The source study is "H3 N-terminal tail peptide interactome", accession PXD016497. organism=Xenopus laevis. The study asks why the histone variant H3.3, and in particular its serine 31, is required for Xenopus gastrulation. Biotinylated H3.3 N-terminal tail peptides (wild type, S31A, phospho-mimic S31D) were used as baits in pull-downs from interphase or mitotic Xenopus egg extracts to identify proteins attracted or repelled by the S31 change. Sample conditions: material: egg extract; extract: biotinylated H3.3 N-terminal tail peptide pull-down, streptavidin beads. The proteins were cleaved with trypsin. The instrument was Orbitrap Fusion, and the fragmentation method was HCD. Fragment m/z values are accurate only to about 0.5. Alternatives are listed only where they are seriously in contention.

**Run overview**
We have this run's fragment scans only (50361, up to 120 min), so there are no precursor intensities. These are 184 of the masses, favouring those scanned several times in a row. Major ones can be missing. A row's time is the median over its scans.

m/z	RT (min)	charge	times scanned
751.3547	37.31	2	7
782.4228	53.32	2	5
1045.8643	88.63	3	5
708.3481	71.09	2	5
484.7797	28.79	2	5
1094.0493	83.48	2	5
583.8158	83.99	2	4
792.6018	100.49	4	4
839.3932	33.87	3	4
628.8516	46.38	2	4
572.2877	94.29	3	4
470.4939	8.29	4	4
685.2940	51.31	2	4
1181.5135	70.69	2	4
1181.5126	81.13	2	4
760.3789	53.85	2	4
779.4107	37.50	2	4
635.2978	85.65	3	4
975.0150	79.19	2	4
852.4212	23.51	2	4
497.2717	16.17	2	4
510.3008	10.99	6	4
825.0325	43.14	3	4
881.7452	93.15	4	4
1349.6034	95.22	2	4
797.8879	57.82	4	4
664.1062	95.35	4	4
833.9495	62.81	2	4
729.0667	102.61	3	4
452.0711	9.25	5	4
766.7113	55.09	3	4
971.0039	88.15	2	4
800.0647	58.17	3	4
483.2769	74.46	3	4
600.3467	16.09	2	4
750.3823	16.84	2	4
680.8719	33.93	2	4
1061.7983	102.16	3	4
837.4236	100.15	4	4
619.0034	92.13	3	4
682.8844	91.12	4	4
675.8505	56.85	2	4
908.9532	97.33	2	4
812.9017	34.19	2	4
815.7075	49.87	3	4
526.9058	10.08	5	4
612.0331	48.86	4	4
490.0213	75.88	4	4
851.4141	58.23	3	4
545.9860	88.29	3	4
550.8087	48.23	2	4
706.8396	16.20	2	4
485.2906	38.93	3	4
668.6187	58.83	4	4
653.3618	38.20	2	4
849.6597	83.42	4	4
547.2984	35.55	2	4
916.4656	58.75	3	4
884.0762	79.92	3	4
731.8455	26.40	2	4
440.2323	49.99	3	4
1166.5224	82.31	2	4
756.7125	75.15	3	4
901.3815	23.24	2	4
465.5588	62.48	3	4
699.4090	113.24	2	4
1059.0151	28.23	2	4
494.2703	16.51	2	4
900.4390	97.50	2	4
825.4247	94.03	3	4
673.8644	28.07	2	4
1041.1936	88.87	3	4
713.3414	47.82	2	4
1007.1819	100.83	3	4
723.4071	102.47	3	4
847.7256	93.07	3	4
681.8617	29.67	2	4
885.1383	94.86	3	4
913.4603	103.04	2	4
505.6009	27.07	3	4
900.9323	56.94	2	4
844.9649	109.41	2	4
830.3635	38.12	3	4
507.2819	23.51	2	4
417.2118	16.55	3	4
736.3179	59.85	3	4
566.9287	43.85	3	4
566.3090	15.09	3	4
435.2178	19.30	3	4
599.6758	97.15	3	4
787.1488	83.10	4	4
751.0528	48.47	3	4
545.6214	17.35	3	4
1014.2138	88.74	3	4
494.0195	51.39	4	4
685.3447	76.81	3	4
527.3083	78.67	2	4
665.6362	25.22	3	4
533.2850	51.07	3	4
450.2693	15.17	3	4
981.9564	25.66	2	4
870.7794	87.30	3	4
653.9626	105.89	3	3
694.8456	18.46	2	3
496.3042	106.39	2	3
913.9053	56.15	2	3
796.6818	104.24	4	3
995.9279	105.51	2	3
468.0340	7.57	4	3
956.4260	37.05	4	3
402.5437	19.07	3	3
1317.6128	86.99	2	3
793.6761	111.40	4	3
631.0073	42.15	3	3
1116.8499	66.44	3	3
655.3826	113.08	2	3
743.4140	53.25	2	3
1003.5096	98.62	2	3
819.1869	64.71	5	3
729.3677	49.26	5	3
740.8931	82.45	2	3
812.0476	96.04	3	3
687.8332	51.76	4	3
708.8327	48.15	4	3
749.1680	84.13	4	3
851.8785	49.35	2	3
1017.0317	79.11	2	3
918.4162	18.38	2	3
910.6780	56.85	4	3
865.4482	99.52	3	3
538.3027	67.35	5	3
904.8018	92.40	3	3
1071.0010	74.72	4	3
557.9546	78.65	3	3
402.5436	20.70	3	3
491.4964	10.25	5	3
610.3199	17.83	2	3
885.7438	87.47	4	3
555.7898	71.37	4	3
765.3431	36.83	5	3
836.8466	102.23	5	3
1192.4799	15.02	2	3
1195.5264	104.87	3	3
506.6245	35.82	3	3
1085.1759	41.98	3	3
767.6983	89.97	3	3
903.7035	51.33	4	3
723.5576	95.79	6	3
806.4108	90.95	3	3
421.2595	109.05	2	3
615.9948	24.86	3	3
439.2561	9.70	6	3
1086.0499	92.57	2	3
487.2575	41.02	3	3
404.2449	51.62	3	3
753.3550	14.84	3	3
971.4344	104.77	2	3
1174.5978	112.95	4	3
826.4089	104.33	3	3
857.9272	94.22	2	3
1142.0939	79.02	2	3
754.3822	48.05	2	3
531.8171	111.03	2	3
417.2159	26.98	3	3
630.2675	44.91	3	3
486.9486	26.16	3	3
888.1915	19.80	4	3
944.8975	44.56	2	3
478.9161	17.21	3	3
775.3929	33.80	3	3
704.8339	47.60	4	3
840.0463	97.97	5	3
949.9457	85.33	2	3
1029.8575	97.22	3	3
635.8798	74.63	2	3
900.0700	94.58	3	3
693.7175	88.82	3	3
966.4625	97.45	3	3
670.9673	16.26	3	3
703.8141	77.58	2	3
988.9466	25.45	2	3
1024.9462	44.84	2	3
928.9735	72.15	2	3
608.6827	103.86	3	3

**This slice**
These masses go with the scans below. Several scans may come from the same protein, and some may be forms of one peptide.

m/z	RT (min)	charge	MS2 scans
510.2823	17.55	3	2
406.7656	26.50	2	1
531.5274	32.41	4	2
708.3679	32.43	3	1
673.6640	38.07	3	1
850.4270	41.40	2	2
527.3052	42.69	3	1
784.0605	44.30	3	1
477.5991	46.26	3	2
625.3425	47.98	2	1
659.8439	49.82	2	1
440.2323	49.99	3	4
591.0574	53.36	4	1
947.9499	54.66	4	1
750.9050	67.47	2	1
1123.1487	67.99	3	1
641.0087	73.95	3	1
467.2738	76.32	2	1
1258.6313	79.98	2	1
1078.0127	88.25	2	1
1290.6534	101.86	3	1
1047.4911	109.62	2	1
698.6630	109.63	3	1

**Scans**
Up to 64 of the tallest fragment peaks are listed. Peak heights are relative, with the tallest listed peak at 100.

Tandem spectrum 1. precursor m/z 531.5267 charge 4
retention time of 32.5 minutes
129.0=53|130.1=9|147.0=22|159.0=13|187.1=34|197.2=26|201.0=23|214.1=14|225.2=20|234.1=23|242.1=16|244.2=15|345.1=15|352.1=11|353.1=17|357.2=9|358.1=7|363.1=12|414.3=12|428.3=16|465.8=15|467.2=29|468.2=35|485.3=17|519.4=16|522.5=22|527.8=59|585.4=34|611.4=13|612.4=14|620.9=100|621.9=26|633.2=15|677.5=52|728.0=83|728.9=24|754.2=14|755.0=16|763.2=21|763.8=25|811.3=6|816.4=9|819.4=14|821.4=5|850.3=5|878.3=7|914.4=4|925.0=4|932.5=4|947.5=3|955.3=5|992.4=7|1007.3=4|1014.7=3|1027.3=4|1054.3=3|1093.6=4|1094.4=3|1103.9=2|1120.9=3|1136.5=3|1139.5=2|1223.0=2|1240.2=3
Ion assignments:
y1-18 129.0
y1 147.0
a2 214.1
b2-17 225.2
y2 234.1
b2 242.1
y3-18 345.1
b3-18 352.1
b3-17 353.1
y3 363.1
y11(3+) 414.3
b4-18 467.2
b4-17 468.2
b4 485.3
y9(2+) 527.8
y10(2+) 585.4
y11(2+) 620.9
y12(2+) or b12(2+) 677.5
y13(2+) 728.0
y14(2+) 763.8
y17-18(2+) 932.5
y9 1054.3
What it could be:
1. QLQDIATLADQRQAAHESK 99%

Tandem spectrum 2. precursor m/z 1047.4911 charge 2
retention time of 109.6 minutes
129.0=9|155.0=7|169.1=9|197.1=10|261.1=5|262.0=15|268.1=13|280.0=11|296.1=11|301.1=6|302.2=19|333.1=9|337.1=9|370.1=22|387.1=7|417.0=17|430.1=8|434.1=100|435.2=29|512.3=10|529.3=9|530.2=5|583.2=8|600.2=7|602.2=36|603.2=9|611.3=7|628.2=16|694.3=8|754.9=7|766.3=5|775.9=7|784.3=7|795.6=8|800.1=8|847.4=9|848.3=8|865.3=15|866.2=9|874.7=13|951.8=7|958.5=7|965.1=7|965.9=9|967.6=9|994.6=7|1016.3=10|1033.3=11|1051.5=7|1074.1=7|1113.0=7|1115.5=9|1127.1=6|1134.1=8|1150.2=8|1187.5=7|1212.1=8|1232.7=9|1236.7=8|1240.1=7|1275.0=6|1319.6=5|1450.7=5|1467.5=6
Ion assignments:
b2 262.0
y2 280.0
b3 333.1
y3 337.1
b4 430.1
y4 434.1
y4 iso1 435.2
b5-17 512.3
b5 529.3
a6 600.2
y6 602.2
y6 iso1 603.2
b6-17 611.3
b6 628.2
a8 784.3
y10-18 1016.3
What it could be:
1. FNAPVVPSTFNFGNPAPGM(ox)N 90%

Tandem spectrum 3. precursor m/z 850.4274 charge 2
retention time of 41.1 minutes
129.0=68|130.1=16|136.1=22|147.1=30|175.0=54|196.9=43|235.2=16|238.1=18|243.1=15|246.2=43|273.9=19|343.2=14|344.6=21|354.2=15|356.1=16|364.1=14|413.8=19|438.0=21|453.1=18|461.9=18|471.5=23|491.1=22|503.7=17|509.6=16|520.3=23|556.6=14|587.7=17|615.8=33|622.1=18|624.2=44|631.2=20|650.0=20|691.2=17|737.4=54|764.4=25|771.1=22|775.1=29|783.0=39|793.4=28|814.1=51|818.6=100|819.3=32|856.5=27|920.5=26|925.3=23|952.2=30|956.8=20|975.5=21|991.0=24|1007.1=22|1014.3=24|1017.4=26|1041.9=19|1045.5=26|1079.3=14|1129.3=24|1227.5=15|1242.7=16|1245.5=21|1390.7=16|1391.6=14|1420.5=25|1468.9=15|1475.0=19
Ion assignments: none made
What it could be: no confident match

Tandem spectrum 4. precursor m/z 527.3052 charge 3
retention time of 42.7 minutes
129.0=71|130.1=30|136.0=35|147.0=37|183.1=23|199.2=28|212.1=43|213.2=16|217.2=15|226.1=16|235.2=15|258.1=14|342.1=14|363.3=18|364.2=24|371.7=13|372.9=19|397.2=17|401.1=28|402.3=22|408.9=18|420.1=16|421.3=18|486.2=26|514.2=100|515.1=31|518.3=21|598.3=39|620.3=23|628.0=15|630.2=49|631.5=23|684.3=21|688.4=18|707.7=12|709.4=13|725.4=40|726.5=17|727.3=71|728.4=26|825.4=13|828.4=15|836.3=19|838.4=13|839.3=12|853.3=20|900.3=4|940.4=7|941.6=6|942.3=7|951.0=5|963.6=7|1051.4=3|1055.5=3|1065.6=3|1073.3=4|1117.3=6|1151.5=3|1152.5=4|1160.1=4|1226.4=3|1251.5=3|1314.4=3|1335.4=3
Ion assignments:
a1 or y1-18 129.0
y1 147.0
b6(2+) 363.3
y7(2+) 364.2
b3 401.1
y4 420.1
a4 486.2
b4 514.2
b4 iso1 515.1
y6 630.2
b11(2+) 631.5
b6 725.4
b6 iso1 726.5
y7 727.3
y7 iso1 728.4
b7-17 836.3
y8-17 838.4
b7 853.3
What it could be:
1. RMIIPNQPPLTATK 99%

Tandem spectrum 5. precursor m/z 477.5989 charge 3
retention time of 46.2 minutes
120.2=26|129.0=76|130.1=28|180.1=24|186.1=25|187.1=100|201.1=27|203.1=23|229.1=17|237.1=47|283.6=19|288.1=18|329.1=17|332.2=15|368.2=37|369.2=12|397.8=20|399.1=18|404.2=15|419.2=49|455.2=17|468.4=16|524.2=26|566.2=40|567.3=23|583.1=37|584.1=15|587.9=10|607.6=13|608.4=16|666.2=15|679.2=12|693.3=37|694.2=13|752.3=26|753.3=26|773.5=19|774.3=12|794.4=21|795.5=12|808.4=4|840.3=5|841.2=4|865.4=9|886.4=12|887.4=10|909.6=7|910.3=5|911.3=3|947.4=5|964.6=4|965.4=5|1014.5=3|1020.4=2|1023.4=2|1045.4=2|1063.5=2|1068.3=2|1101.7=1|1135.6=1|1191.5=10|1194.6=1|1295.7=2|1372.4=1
Ion assignments:
y1-18 129.0
b2 237.1
y5(2+) 283.6
y3 332.2
b3 368.2
b3 iso1 369.2
y7(2+) 397.8
y11(3+) 399.1
y4 419.2
b5 524.2
y5 566.2
y12(2+) 666.2
y6 679.2
b7 752.3
y7 794.4
y7 iso1 795.5
b8 865.4
y9-17 947.4
y9 964.6
y10 1063.5
y11 1194.6
What it could be:
1. VHMVGIDIFSGKK 99%

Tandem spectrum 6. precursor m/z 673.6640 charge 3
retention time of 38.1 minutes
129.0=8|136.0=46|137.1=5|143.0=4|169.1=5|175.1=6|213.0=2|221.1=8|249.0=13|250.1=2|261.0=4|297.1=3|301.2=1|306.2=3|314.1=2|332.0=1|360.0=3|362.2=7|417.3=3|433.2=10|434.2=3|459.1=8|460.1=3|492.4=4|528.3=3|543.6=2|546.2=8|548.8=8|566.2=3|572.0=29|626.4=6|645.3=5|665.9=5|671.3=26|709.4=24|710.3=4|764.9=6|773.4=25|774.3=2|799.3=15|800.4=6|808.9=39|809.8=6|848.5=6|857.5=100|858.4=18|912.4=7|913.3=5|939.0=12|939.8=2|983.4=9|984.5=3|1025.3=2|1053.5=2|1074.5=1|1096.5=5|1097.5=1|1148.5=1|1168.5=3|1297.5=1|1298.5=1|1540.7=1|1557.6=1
Ion assignments:
Y immonium 136.0
b2 143.0
y1 175.1
b3 306.2
y3 417.3
y4-18 528.3
y4 546.2
y15(3+) 572.0
y16(3+) 626.4
y11(2+) 665.9
y12(2+) 709.4
y13(2+) or y6-17 773.4
y14(2+) 808.9
y15-18(2+) 848.5
y15(2+) 857.5
y16(2+) 939.0
What it could be:
1. AAYPAQSSSLRPEDELER 99%

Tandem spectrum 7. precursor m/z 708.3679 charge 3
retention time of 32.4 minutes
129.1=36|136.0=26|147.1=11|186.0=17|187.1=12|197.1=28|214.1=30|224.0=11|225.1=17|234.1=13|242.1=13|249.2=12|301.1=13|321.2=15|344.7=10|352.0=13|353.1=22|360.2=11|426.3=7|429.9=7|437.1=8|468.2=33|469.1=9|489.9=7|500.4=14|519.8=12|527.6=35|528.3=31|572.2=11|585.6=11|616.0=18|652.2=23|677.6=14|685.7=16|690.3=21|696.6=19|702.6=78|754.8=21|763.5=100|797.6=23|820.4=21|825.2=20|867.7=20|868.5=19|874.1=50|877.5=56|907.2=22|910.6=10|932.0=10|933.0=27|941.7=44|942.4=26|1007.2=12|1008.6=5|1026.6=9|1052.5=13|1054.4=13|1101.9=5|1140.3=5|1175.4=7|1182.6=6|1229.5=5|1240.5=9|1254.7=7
The same neutral mass as scan 1, in a different charge state and at about the same time. The peaks in common include scan 1's b2, y1, y2, y9, y9(2+) and y14(2+).
Ion assignments:
y1-18 129.1
y1 147.1
a2 214.1
b2-17 225.1
y2 234.1
b2 242.1
b3-17 353.1
b4-17 468.2
b4-17 iso1 469.1
y4 500.4
y9(2+) 527.6
y10(2+) or y16(3+) 585.6
b6-17 652.2
y12(2+) or b12(2+) 677.6
precursor-18(3+) 702.6
y14(2+) 763.5
y15(2+) 820.4
y16(2+) 877.5
y17(2+) 941.7
y9 1054.4
y11 1240.5
What it could be:
1. QLQDIATLADQRQAAHESK 99%

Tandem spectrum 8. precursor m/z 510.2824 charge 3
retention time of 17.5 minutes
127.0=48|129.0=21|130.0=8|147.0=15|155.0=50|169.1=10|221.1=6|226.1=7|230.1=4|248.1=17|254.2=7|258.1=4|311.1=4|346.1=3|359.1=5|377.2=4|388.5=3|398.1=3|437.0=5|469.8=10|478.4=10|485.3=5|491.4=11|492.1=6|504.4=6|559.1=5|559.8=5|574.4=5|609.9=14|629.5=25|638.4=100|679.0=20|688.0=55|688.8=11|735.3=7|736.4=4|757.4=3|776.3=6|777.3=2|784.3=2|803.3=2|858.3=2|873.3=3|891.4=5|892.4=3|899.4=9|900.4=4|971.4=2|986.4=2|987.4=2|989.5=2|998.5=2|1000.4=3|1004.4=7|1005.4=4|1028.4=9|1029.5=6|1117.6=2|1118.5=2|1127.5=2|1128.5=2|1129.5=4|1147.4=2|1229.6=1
Ion assignments:
a2 127.0
y1-18 129.0
y1 147.0
b2 155.0
a3 226.1
y2-18 230.1
y2 248.1
b3 254.2
b4 311.1
y3-18 359.1
y13(3+) 491.4
y10(2+) 609.9
y11-18(2+) 629.5
y11(2+) 638.4
y12-18(2+) 679.0
y12(2+) 688.0
b8-18 735.3
y6 776.3
y6 iso1 777.3
y7-18 873.3
y8-18 986.4
y8-17 987.4
y8 1004.4
y8 iso1 1005.4
y9 1117.6
What it could be:
1. GPVGTILDRKDETK 99%

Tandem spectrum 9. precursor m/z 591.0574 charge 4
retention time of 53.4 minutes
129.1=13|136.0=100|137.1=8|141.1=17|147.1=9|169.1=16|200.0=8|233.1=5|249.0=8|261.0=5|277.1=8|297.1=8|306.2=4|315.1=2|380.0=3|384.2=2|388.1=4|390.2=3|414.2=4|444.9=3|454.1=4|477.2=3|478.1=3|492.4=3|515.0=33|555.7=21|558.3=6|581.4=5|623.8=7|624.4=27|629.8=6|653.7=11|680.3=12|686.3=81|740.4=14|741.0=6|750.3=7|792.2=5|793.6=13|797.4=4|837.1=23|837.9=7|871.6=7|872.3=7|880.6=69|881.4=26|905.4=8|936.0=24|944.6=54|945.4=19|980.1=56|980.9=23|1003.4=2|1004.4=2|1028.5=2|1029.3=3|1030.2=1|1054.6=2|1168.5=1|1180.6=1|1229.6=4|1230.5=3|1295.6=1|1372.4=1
Relative to scan 6, this peptide measures about 342.23 Da heavier. The peaks in common include scan 6's b3. Moved by the same mass, divided by the ion's charge: scan 6's y11(2+) to 837.1 (y14(2+) here), y12(2+) to 880.6 (y15(2+) here), y14(2+) to 980.1 (y17(2+) here), y15(3+) to 686.3 (y18(3+) here), y16(3+) to 740.4 (y19(3+) here).
Ion assignments:
y1-18 129.1
Y immonium 136.0
y1 147.1
b3 306.2
y7(2+) 444.9
y16-18(3+) or y16-17(3+) 624.4
y17(3+) 653.7
b13(2+) or y18-18(3+) 680.3
y18(3+) 686.3
y19(3+) 740.4
y13(2+) 793.6
y14(2+) 837.1
y15(2+) 880.6
y16(2+) 944.6
y17(2+) 980.1
y8 1003.4
y8 iso1 1004.4
What it could be:
1. AAYPAQSSSLRPEDELERLTK 99%

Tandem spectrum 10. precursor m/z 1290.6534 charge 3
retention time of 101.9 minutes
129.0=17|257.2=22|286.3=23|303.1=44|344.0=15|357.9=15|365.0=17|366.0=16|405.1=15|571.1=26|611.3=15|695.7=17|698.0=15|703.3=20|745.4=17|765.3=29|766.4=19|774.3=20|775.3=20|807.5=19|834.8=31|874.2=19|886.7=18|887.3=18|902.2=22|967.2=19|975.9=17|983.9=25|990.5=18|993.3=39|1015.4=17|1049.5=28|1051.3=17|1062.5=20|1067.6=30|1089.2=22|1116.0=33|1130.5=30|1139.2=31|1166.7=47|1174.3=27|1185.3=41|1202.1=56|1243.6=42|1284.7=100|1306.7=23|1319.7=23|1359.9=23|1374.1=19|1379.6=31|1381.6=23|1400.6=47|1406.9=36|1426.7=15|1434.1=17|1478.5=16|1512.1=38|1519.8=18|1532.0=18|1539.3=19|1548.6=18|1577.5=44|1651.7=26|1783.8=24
Ion assignments:
y2 303.1
y6 703.3
y7 774.3
y8 887.3
y10 1130.5
y30(3+) 1139.2
y11 or b10 1243.6
precursor-18(3+) 1284.7
b27(2+) 1548.6
What it could be:
1. LQGRDPVWYQALTQGLN(deam)EDQGKQLQDIATLADQR 30%
2. LQGRDPVWYQ(deam)ALTQGLNEDQGKQLQDIATLADQR 10%
3. LQGRDPVWYQALTQGLNEDQGKQ(deam)LQDIATLADQR 10%
4. LQGRDPVWYQALTQGLNEDQ(deam)GKQLQDIATLADQR 10%
5. other 40%

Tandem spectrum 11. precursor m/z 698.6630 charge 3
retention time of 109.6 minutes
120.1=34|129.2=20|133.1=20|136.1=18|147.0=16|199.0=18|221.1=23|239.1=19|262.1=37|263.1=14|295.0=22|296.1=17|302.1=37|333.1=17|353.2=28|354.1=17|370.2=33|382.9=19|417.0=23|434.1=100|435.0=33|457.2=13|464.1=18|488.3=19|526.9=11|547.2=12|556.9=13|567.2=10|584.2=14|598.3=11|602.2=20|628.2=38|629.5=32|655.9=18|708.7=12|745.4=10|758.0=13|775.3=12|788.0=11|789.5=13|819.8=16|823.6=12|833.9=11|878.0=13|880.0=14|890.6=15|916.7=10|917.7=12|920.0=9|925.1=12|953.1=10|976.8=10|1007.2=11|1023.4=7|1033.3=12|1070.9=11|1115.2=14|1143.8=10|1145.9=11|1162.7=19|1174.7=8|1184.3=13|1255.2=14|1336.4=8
The same neutral mass as scan 2, at another charge and at about the same time. The peaks in common include that scan's b2, b3, b6, y4 and y6.
Ion assignments:
F immonium 120.1
y1 133.1
b2 262.1
b3 333.1
y4 434.1
y4 iso1 435.0
y6-18 584.2
y6 602.2
b6 628.2
b11 1174.7
What it could be:
1. FNAPVVPSTFNFGNPAPGM(ox)N 90%

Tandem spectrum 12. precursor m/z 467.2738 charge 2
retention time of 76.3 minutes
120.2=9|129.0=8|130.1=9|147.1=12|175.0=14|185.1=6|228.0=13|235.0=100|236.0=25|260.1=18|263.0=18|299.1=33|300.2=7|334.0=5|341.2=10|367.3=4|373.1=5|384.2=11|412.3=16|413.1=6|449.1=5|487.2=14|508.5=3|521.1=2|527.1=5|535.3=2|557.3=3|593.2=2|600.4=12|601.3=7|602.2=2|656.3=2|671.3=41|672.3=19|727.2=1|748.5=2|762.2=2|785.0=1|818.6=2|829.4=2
Ion assignments:
y1-18 129.0
y1-17 130.1
y1 147.1
a2 235.0
y2 260.1
b2 263.0
b3 334.0
y3 373.1
y4 487.2
y5 600.4
b6-18 656.3
y6 671.3
y6 iso1 672.3
What it could be:
1. DFAINIIK 99%

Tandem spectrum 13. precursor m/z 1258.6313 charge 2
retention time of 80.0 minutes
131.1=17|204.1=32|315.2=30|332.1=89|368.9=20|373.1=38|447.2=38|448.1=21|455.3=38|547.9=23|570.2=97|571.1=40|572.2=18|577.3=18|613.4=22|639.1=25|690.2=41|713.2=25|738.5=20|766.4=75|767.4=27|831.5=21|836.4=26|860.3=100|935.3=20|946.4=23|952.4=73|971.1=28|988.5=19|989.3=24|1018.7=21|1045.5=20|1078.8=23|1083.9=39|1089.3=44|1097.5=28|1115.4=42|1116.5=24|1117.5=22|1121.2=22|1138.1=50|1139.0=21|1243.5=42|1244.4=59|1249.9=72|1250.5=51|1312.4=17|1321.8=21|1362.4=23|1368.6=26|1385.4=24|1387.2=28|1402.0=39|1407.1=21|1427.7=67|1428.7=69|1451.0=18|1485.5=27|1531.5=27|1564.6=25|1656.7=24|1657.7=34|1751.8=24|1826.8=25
Ion assignments:
y2 204.1
y3 332.1
y4 447.2
b4 455.3
b5 570.2
b5 iso1 571.1
y6 690.2
a7 738.5
b7 766.4
b7 iso1 767.4
y8 860.3
b8-17 935.3
b8 952.4
b17(2+) 971.1
y9 988.5
y10 1089.3
b9-18 1097.5
b9 1115.4
b9 iso1 1116.5
y20(2+) 1138.1
b10 1243.5
precursor-18(2+) 1249.9
precursor-17(2+) 1250.5
b12 1427.7
b12 iso1 1428.7
y14 1564.6
b14 1656.7
b16 1826.8
What it could be:
1. LQGRDPVWYQALTQGLNEDQGK 99%

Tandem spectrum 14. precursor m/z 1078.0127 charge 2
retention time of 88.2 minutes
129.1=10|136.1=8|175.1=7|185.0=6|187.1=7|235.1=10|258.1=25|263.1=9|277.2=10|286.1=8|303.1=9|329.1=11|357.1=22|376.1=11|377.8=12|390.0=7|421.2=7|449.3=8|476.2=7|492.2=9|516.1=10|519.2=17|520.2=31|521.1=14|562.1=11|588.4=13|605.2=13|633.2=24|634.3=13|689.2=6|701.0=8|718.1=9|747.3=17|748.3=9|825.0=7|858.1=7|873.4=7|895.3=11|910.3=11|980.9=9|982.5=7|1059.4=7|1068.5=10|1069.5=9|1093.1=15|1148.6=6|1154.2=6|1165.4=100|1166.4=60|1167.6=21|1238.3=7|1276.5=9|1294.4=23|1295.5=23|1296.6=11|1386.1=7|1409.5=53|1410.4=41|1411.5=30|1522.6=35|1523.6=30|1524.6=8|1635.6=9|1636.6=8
Ion assignments:
Y immonium 136.1
y1 175.1
b3 258.1
y2-17 286.1
y2 303.1
a4 329.1
b4 357.1
a5 492.2
y4 519.2
b5 520.2
b5 iso1 521.1
a6 605.2
b6 633.2
y6 747.3
y6 iso1 748.3
y7 910.3
a10 1059.4
y9 1068.5
y10 1165.4
y10 iso1 1166.4
y11-18 1276.5
y11 1294.4
y11 iso1 1295.5
y12 1409.5
y12 iso1 1410.4
y13 1522.6
y13 iso1 1523.6
y14 1635.6
b15 1636.6
What it could be:
1. AADVYLIDEPSAYLDSEQR 99%

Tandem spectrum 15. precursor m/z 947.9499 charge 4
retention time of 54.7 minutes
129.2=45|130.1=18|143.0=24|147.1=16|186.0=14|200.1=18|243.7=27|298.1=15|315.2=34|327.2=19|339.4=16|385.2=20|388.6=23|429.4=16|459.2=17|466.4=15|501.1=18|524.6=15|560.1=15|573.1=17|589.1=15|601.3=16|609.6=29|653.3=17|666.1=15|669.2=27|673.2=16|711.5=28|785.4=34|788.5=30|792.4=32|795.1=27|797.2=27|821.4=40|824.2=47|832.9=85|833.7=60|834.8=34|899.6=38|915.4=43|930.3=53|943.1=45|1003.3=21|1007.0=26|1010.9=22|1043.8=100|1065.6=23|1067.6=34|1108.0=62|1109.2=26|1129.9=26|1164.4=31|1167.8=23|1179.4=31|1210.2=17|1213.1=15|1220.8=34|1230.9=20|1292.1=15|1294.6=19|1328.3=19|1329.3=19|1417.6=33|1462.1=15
Ion assignments:
b2(2+) or y1-18 129.2
y1 147.1
y2-18 200.1
y3-17 298.1
y3 315.2
y6(2+) 327.2
y6 653.3
y14(2+) or b8-18 785.4
y8 821.4
y16(2+) 899.6
precursor-18(4+) 943.1
y20(2+) 1108.0
y21(2+) 1164.4
y34(3+) or y22(2+) 1220.8
y12 1294.6
What it could be:
1. KQGEESGSAQDTENLEGETVEFQEDKTPAPLQPAK with an M+1 precursor 80%
2. KQ(deam)GEESGSAQDTENLEGETVEFQEDKTPAPLQPAK 5%
3. other 15%

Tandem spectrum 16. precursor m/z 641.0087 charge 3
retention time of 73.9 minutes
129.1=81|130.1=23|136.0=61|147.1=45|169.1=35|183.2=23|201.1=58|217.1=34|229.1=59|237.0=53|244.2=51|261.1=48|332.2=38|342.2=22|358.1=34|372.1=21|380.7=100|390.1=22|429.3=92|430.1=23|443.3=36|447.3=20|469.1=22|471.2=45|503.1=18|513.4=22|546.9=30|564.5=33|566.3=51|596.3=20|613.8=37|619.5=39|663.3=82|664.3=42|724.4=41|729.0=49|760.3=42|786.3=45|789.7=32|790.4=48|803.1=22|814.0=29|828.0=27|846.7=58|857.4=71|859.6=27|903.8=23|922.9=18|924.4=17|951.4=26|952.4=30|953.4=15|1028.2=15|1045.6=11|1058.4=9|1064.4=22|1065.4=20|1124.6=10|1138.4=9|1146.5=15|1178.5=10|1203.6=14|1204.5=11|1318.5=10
Ion assignments:
y1-18 129.1
Y immonium 136.0
y1 147.1
a2 237.0
y2 244.2
y6(2+) 332.2
y3 372.1
y7(2+) 380.7
y8(2+) 429.3
y4 469.1
y5 566.3
y6 663.3
y7 760.3
y8 857.4
b8 951.4
b9 1064.4
What it could be:
1. TYITDPPYIPPPPPQPK 99%

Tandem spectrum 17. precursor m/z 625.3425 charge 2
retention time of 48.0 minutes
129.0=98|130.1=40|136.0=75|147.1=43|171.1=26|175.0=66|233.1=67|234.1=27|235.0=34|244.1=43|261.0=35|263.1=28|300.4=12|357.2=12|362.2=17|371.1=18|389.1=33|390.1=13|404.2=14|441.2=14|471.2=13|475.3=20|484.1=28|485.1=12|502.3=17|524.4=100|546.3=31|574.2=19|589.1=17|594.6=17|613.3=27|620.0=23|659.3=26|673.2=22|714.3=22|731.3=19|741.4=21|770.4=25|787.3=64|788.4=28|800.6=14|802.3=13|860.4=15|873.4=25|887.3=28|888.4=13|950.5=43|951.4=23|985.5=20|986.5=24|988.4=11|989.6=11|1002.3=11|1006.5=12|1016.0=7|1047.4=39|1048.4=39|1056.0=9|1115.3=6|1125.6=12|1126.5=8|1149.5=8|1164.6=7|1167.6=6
Ion assignments:
y1-18 129.0
Y immonium 136.0
y1 147.1
a2 175.0
y4 404.2
y5 475.3
y10(2+) 524.4
y6 546.3
b5-17 574.2
y7 659.3
y8-17 770.4
y8 787.3
y8 iso1 788.4
y9 950.5
y9 iso1 951.4
y10 1047.4
What it could be:
1. TTPYQIAAGISK 99%

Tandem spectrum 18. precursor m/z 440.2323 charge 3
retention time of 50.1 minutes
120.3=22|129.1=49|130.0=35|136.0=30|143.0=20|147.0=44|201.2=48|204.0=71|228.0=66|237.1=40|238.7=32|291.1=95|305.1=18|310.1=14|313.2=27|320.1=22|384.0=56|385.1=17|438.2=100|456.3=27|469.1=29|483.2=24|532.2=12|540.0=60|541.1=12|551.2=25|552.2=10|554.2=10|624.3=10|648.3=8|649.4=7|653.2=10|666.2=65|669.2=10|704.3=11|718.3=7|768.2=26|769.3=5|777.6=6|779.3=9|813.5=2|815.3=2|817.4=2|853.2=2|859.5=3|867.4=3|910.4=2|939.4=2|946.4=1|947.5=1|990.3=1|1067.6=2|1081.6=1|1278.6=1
Ion assignments:
y1-18 129.1
y1 147.0
y2 204.0
b2 237.1
y3 291.1
b3 384.0
b3 iso1 385.1
y4 438.2
b4 483.2
b5 540.0
b5 iso1 541.1
y5 551.2
y5 iso1 552.2
y6-18 648.3
b6 653.2
y6 666.2
b7 768.2
b7 iso1 769.3
y7 779.3
What it could be:
1. VHM(ox)VGIDIFSGK 99%

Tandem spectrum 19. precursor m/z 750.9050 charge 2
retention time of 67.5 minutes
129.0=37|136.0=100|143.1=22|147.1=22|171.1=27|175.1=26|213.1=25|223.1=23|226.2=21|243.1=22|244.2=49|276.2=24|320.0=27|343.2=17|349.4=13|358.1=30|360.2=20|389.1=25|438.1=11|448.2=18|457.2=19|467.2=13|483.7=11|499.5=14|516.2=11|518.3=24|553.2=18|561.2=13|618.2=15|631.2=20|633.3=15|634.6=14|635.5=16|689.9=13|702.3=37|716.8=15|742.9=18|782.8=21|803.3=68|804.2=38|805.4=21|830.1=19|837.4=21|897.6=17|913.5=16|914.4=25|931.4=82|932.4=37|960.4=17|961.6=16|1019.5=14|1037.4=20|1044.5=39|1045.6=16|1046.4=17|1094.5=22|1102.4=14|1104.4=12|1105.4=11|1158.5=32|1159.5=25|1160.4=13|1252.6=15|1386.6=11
Ion assignments:
y1 175.1
y2 276.2
b3 343.2
y3 389.1
b4 or y8-18(2+) 457.2
b5-17 553.2
y5 631.2
y6 702.3
y7 803.3
y7 iso1 804.2
y8-17 914.4
y8 931.4
y8 iso1 932.4
y9 1044.5
y9 iso1 1045.6
b10-18 1094.5
y10 1158.5
y10 iso1 1159.5
What it could be:
1. VDQNLQTALELTR 99%

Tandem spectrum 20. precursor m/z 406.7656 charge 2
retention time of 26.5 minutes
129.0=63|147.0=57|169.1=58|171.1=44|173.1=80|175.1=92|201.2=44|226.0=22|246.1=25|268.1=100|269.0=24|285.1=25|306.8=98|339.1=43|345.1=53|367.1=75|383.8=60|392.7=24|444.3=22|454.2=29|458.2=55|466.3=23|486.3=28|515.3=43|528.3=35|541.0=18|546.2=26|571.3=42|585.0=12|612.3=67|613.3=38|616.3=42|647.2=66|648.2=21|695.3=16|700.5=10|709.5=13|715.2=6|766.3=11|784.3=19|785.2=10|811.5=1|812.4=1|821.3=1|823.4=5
Ion assignments:
y1-18 129.0
y1 147.0
a2 173.1
b2 201.2
y2 246.1
y6(2+) 306.8
y3 345.1
y4 444.3
y5 515.3
y6 612.3
What it could be:
1. ISPAVVVK 95%

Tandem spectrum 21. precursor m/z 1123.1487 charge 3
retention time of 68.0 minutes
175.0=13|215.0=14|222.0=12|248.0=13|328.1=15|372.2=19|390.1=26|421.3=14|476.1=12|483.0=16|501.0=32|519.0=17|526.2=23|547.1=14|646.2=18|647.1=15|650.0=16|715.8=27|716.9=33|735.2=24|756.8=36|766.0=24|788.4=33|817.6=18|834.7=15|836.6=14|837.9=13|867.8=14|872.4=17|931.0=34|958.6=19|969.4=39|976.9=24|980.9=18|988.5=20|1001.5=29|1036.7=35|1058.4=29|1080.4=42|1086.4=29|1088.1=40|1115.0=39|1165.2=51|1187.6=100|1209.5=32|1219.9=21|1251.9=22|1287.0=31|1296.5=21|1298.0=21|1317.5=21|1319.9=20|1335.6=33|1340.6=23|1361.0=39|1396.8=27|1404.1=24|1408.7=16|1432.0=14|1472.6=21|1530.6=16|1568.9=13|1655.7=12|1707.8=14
Ion assignments:
y1 175.0
b3-18 372.2
b3 390.1
b4-18 501.0
b4 519.0
b9(2+) 526.2
y5 646.2
y13(2+) 766.0
y16(2+) 931.0
y17(2+) 980.9
b18(2+) 1036.7
y9 1080.4
y21(2+) 1187.6
y10 1209.5
y22(2+) 1251.9
y11 1296.5
y23(2+) 1317.5
y24(2+) 1361.0
y13 1530.6
What it could be:
1. (ac)-MDTEQSMEGQTQVSENPHSEYGLTENVER 99%

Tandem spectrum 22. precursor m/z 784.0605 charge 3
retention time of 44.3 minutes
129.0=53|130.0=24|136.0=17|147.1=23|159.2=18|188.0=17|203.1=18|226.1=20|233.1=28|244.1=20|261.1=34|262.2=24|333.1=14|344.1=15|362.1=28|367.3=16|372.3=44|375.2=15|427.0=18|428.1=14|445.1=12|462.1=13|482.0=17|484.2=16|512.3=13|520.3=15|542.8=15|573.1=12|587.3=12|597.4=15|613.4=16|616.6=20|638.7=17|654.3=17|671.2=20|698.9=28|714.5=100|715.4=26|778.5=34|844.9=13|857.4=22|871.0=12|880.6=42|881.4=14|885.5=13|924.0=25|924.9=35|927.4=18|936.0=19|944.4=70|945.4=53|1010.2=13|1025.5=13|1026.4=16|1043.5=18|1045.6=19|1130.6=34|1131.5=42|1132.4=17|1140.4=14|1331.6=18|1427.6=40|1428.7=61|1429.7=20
Ion assignments:
y1-18 129.0
y1 147.1
a2 233.1
b2 261.1
b3-18 344.1
b3 362.1
y3 372.3
b4-18 445.1
b5-18 573.1
y17(3+) 587.3
y11-18(2+) 613.4
b13(2+) 654.3
y13(2+) 714.5
y15(2+) 778.5
y7 857.4
y17(2+) 880.6
y8-17 927.4
y8 944.4
y8 iso1 945.4
y9-18 1025.5
y9 1043.5
y20(2+) 1045.6
y10 1130.6
y13 1427.6
What it could be:
1. METTQGFGAPSISVSTQQQPKK 99%

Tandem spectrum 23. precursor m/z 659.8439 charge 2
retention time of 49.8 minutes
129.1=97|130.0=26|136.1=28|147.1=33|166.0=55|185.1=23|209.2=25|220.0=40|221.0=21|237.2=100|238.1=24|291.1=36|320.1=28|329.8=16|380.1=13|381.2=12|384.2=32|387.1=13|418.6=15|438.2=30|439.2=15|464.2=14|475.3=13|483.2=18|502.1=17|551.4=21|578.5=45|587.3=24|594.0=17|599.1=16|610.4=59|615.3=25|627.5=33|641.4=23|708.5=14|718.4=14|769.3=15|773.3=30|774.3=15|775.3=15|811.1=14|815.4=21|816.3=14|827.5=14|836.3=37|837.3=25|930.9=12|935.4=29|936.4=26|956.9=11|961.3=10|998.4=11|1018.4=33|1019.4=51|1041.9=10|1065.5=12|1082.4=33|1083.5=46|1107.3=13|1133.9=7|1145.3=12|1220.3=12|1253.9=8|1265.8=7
The same neutral mass as scan 18, at another charge and at about the same time. The peaks in common include that scan's b2, b3, b4, y1, y3, y4 and y5.
Ion assignments:
y1-18 129.1
y1 147.1
a2 209.2
b2 237.2
y3 291.1
b3 384.2
y4 438.2
b4 483.2
y5 551.4
y11(2+) 610.4
y8 836.3
y8 iso1 837.3
y9 935.4
y10-17 1065.5
y10 1082.4
What it could be:
1. VHM(ox)VGIDIFSGK 99%

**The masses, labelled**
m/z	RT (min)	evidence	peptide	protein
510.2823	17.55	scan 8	GPVGTILDRKDETK	abce1.S
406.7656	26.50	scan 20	ISPAVVVK	mtdh.L
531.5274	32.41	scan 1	QLQDIATLADQRQAAHESK	a variant or close relative of ipo7.L
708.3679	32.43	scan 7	QLQDIATLADQRQAAHESK	a variant or close relative of ipo7.L
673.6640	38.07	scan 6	AAYPAQSSSLRPEDELER	lpp.L
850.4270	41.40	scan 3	unknown	-
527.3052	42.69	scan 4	RMIIPNQPPLTATK	lpp.L
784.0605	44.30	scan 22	METTQGFGAPSISVSTQQQPKK	lpp.L
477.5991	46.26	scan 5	VHMVGIDIFSGKK	eif5a.L
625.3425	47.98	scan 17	TTPYQIAAGISK	threonine--tRNA ligase (A0A974DA42)
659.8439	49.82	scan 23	VHM(ox)VGIDIFSGK	eif5a.L
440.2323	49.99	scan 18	VHM(ox)VGIDIFSGK	eif5a.L
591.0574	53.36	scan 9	AAYPAQSSSLRPEDELERLTK	lpp.L
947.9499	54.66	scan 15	KQGEESGSAQDTENLEGETVEFQEDKTPAPLQPAK with an M+1 precursor (uncertain)	mtdh.L
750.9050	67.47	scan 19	VDQNLQTALELTR	ipo7.L
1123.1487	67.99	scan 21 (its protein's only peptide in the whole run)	(ac)-MDTEQSMEGQTQVSENPHSEYGLTENVER	dpy30.L (rests on one peptide)
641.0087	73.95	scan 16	TYITDPPYIPPPPPQPK	lpp.L
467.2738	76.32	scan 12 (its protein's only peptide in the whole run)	DFAINIIK	inorganic diphosphatase (Q7SYQ9) (rests on one peptide)
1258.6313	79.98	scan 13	LQGRDPVWYQALTQGLNEDQGK	ipo7.L
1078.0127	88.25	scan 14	AADVYLIDEPSAYLDSEQR	abce1.S
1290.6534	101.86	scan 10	LQGRDPVWYQALTQGLN(deam)EDQGKQLQDIATLADQR (only a guess)	ipo7.L, if the peptide is right
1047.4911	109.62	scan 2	FNAPVVPSTFNFGNPAPGM(ox)N	ipo7.L
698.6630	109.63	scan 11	FNAPVVPSTFNFGNPAPGM(ox)N	ipo7.L

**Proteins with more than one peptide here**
- Scans 1, 2, 7, 11, 13 and 19: 4 peptides of Importin 7 L homeolog (ipo7.L, O42480) or of its close relatives. Scan 10 may belong here too.
- Scans 4, 6, 9, 16 and 22: 5 peptides of LIM domain containing preferred translocation partner in lipoma L homeolog isoform X1 (lpp.L, A0A1L8GA84). These scans cover residues 23-44, 169-182 and 377-414 of its 628 residues.
- Scans 5, 18 and 23: 2 peptides of Eukaryotic translation initiation factor 5A-1 (eif5a.L, Q7ZXG3). These scans cover residues 56-68 of its 154 residues.
- Scans 8 and 14: 2 peptides of ATP-binding cassette sub-family E member 1 (abce1.S, Q7ZWZ3). These scans cover residues 182-195 and 479-497 of its 599 residues.
- Scans 15 and 20: 2 peptides of Protein LYRIC isoform X1 (mtdh.L, A0A1L8FZL5). These scans cover residues 474-516 of its 597 residues.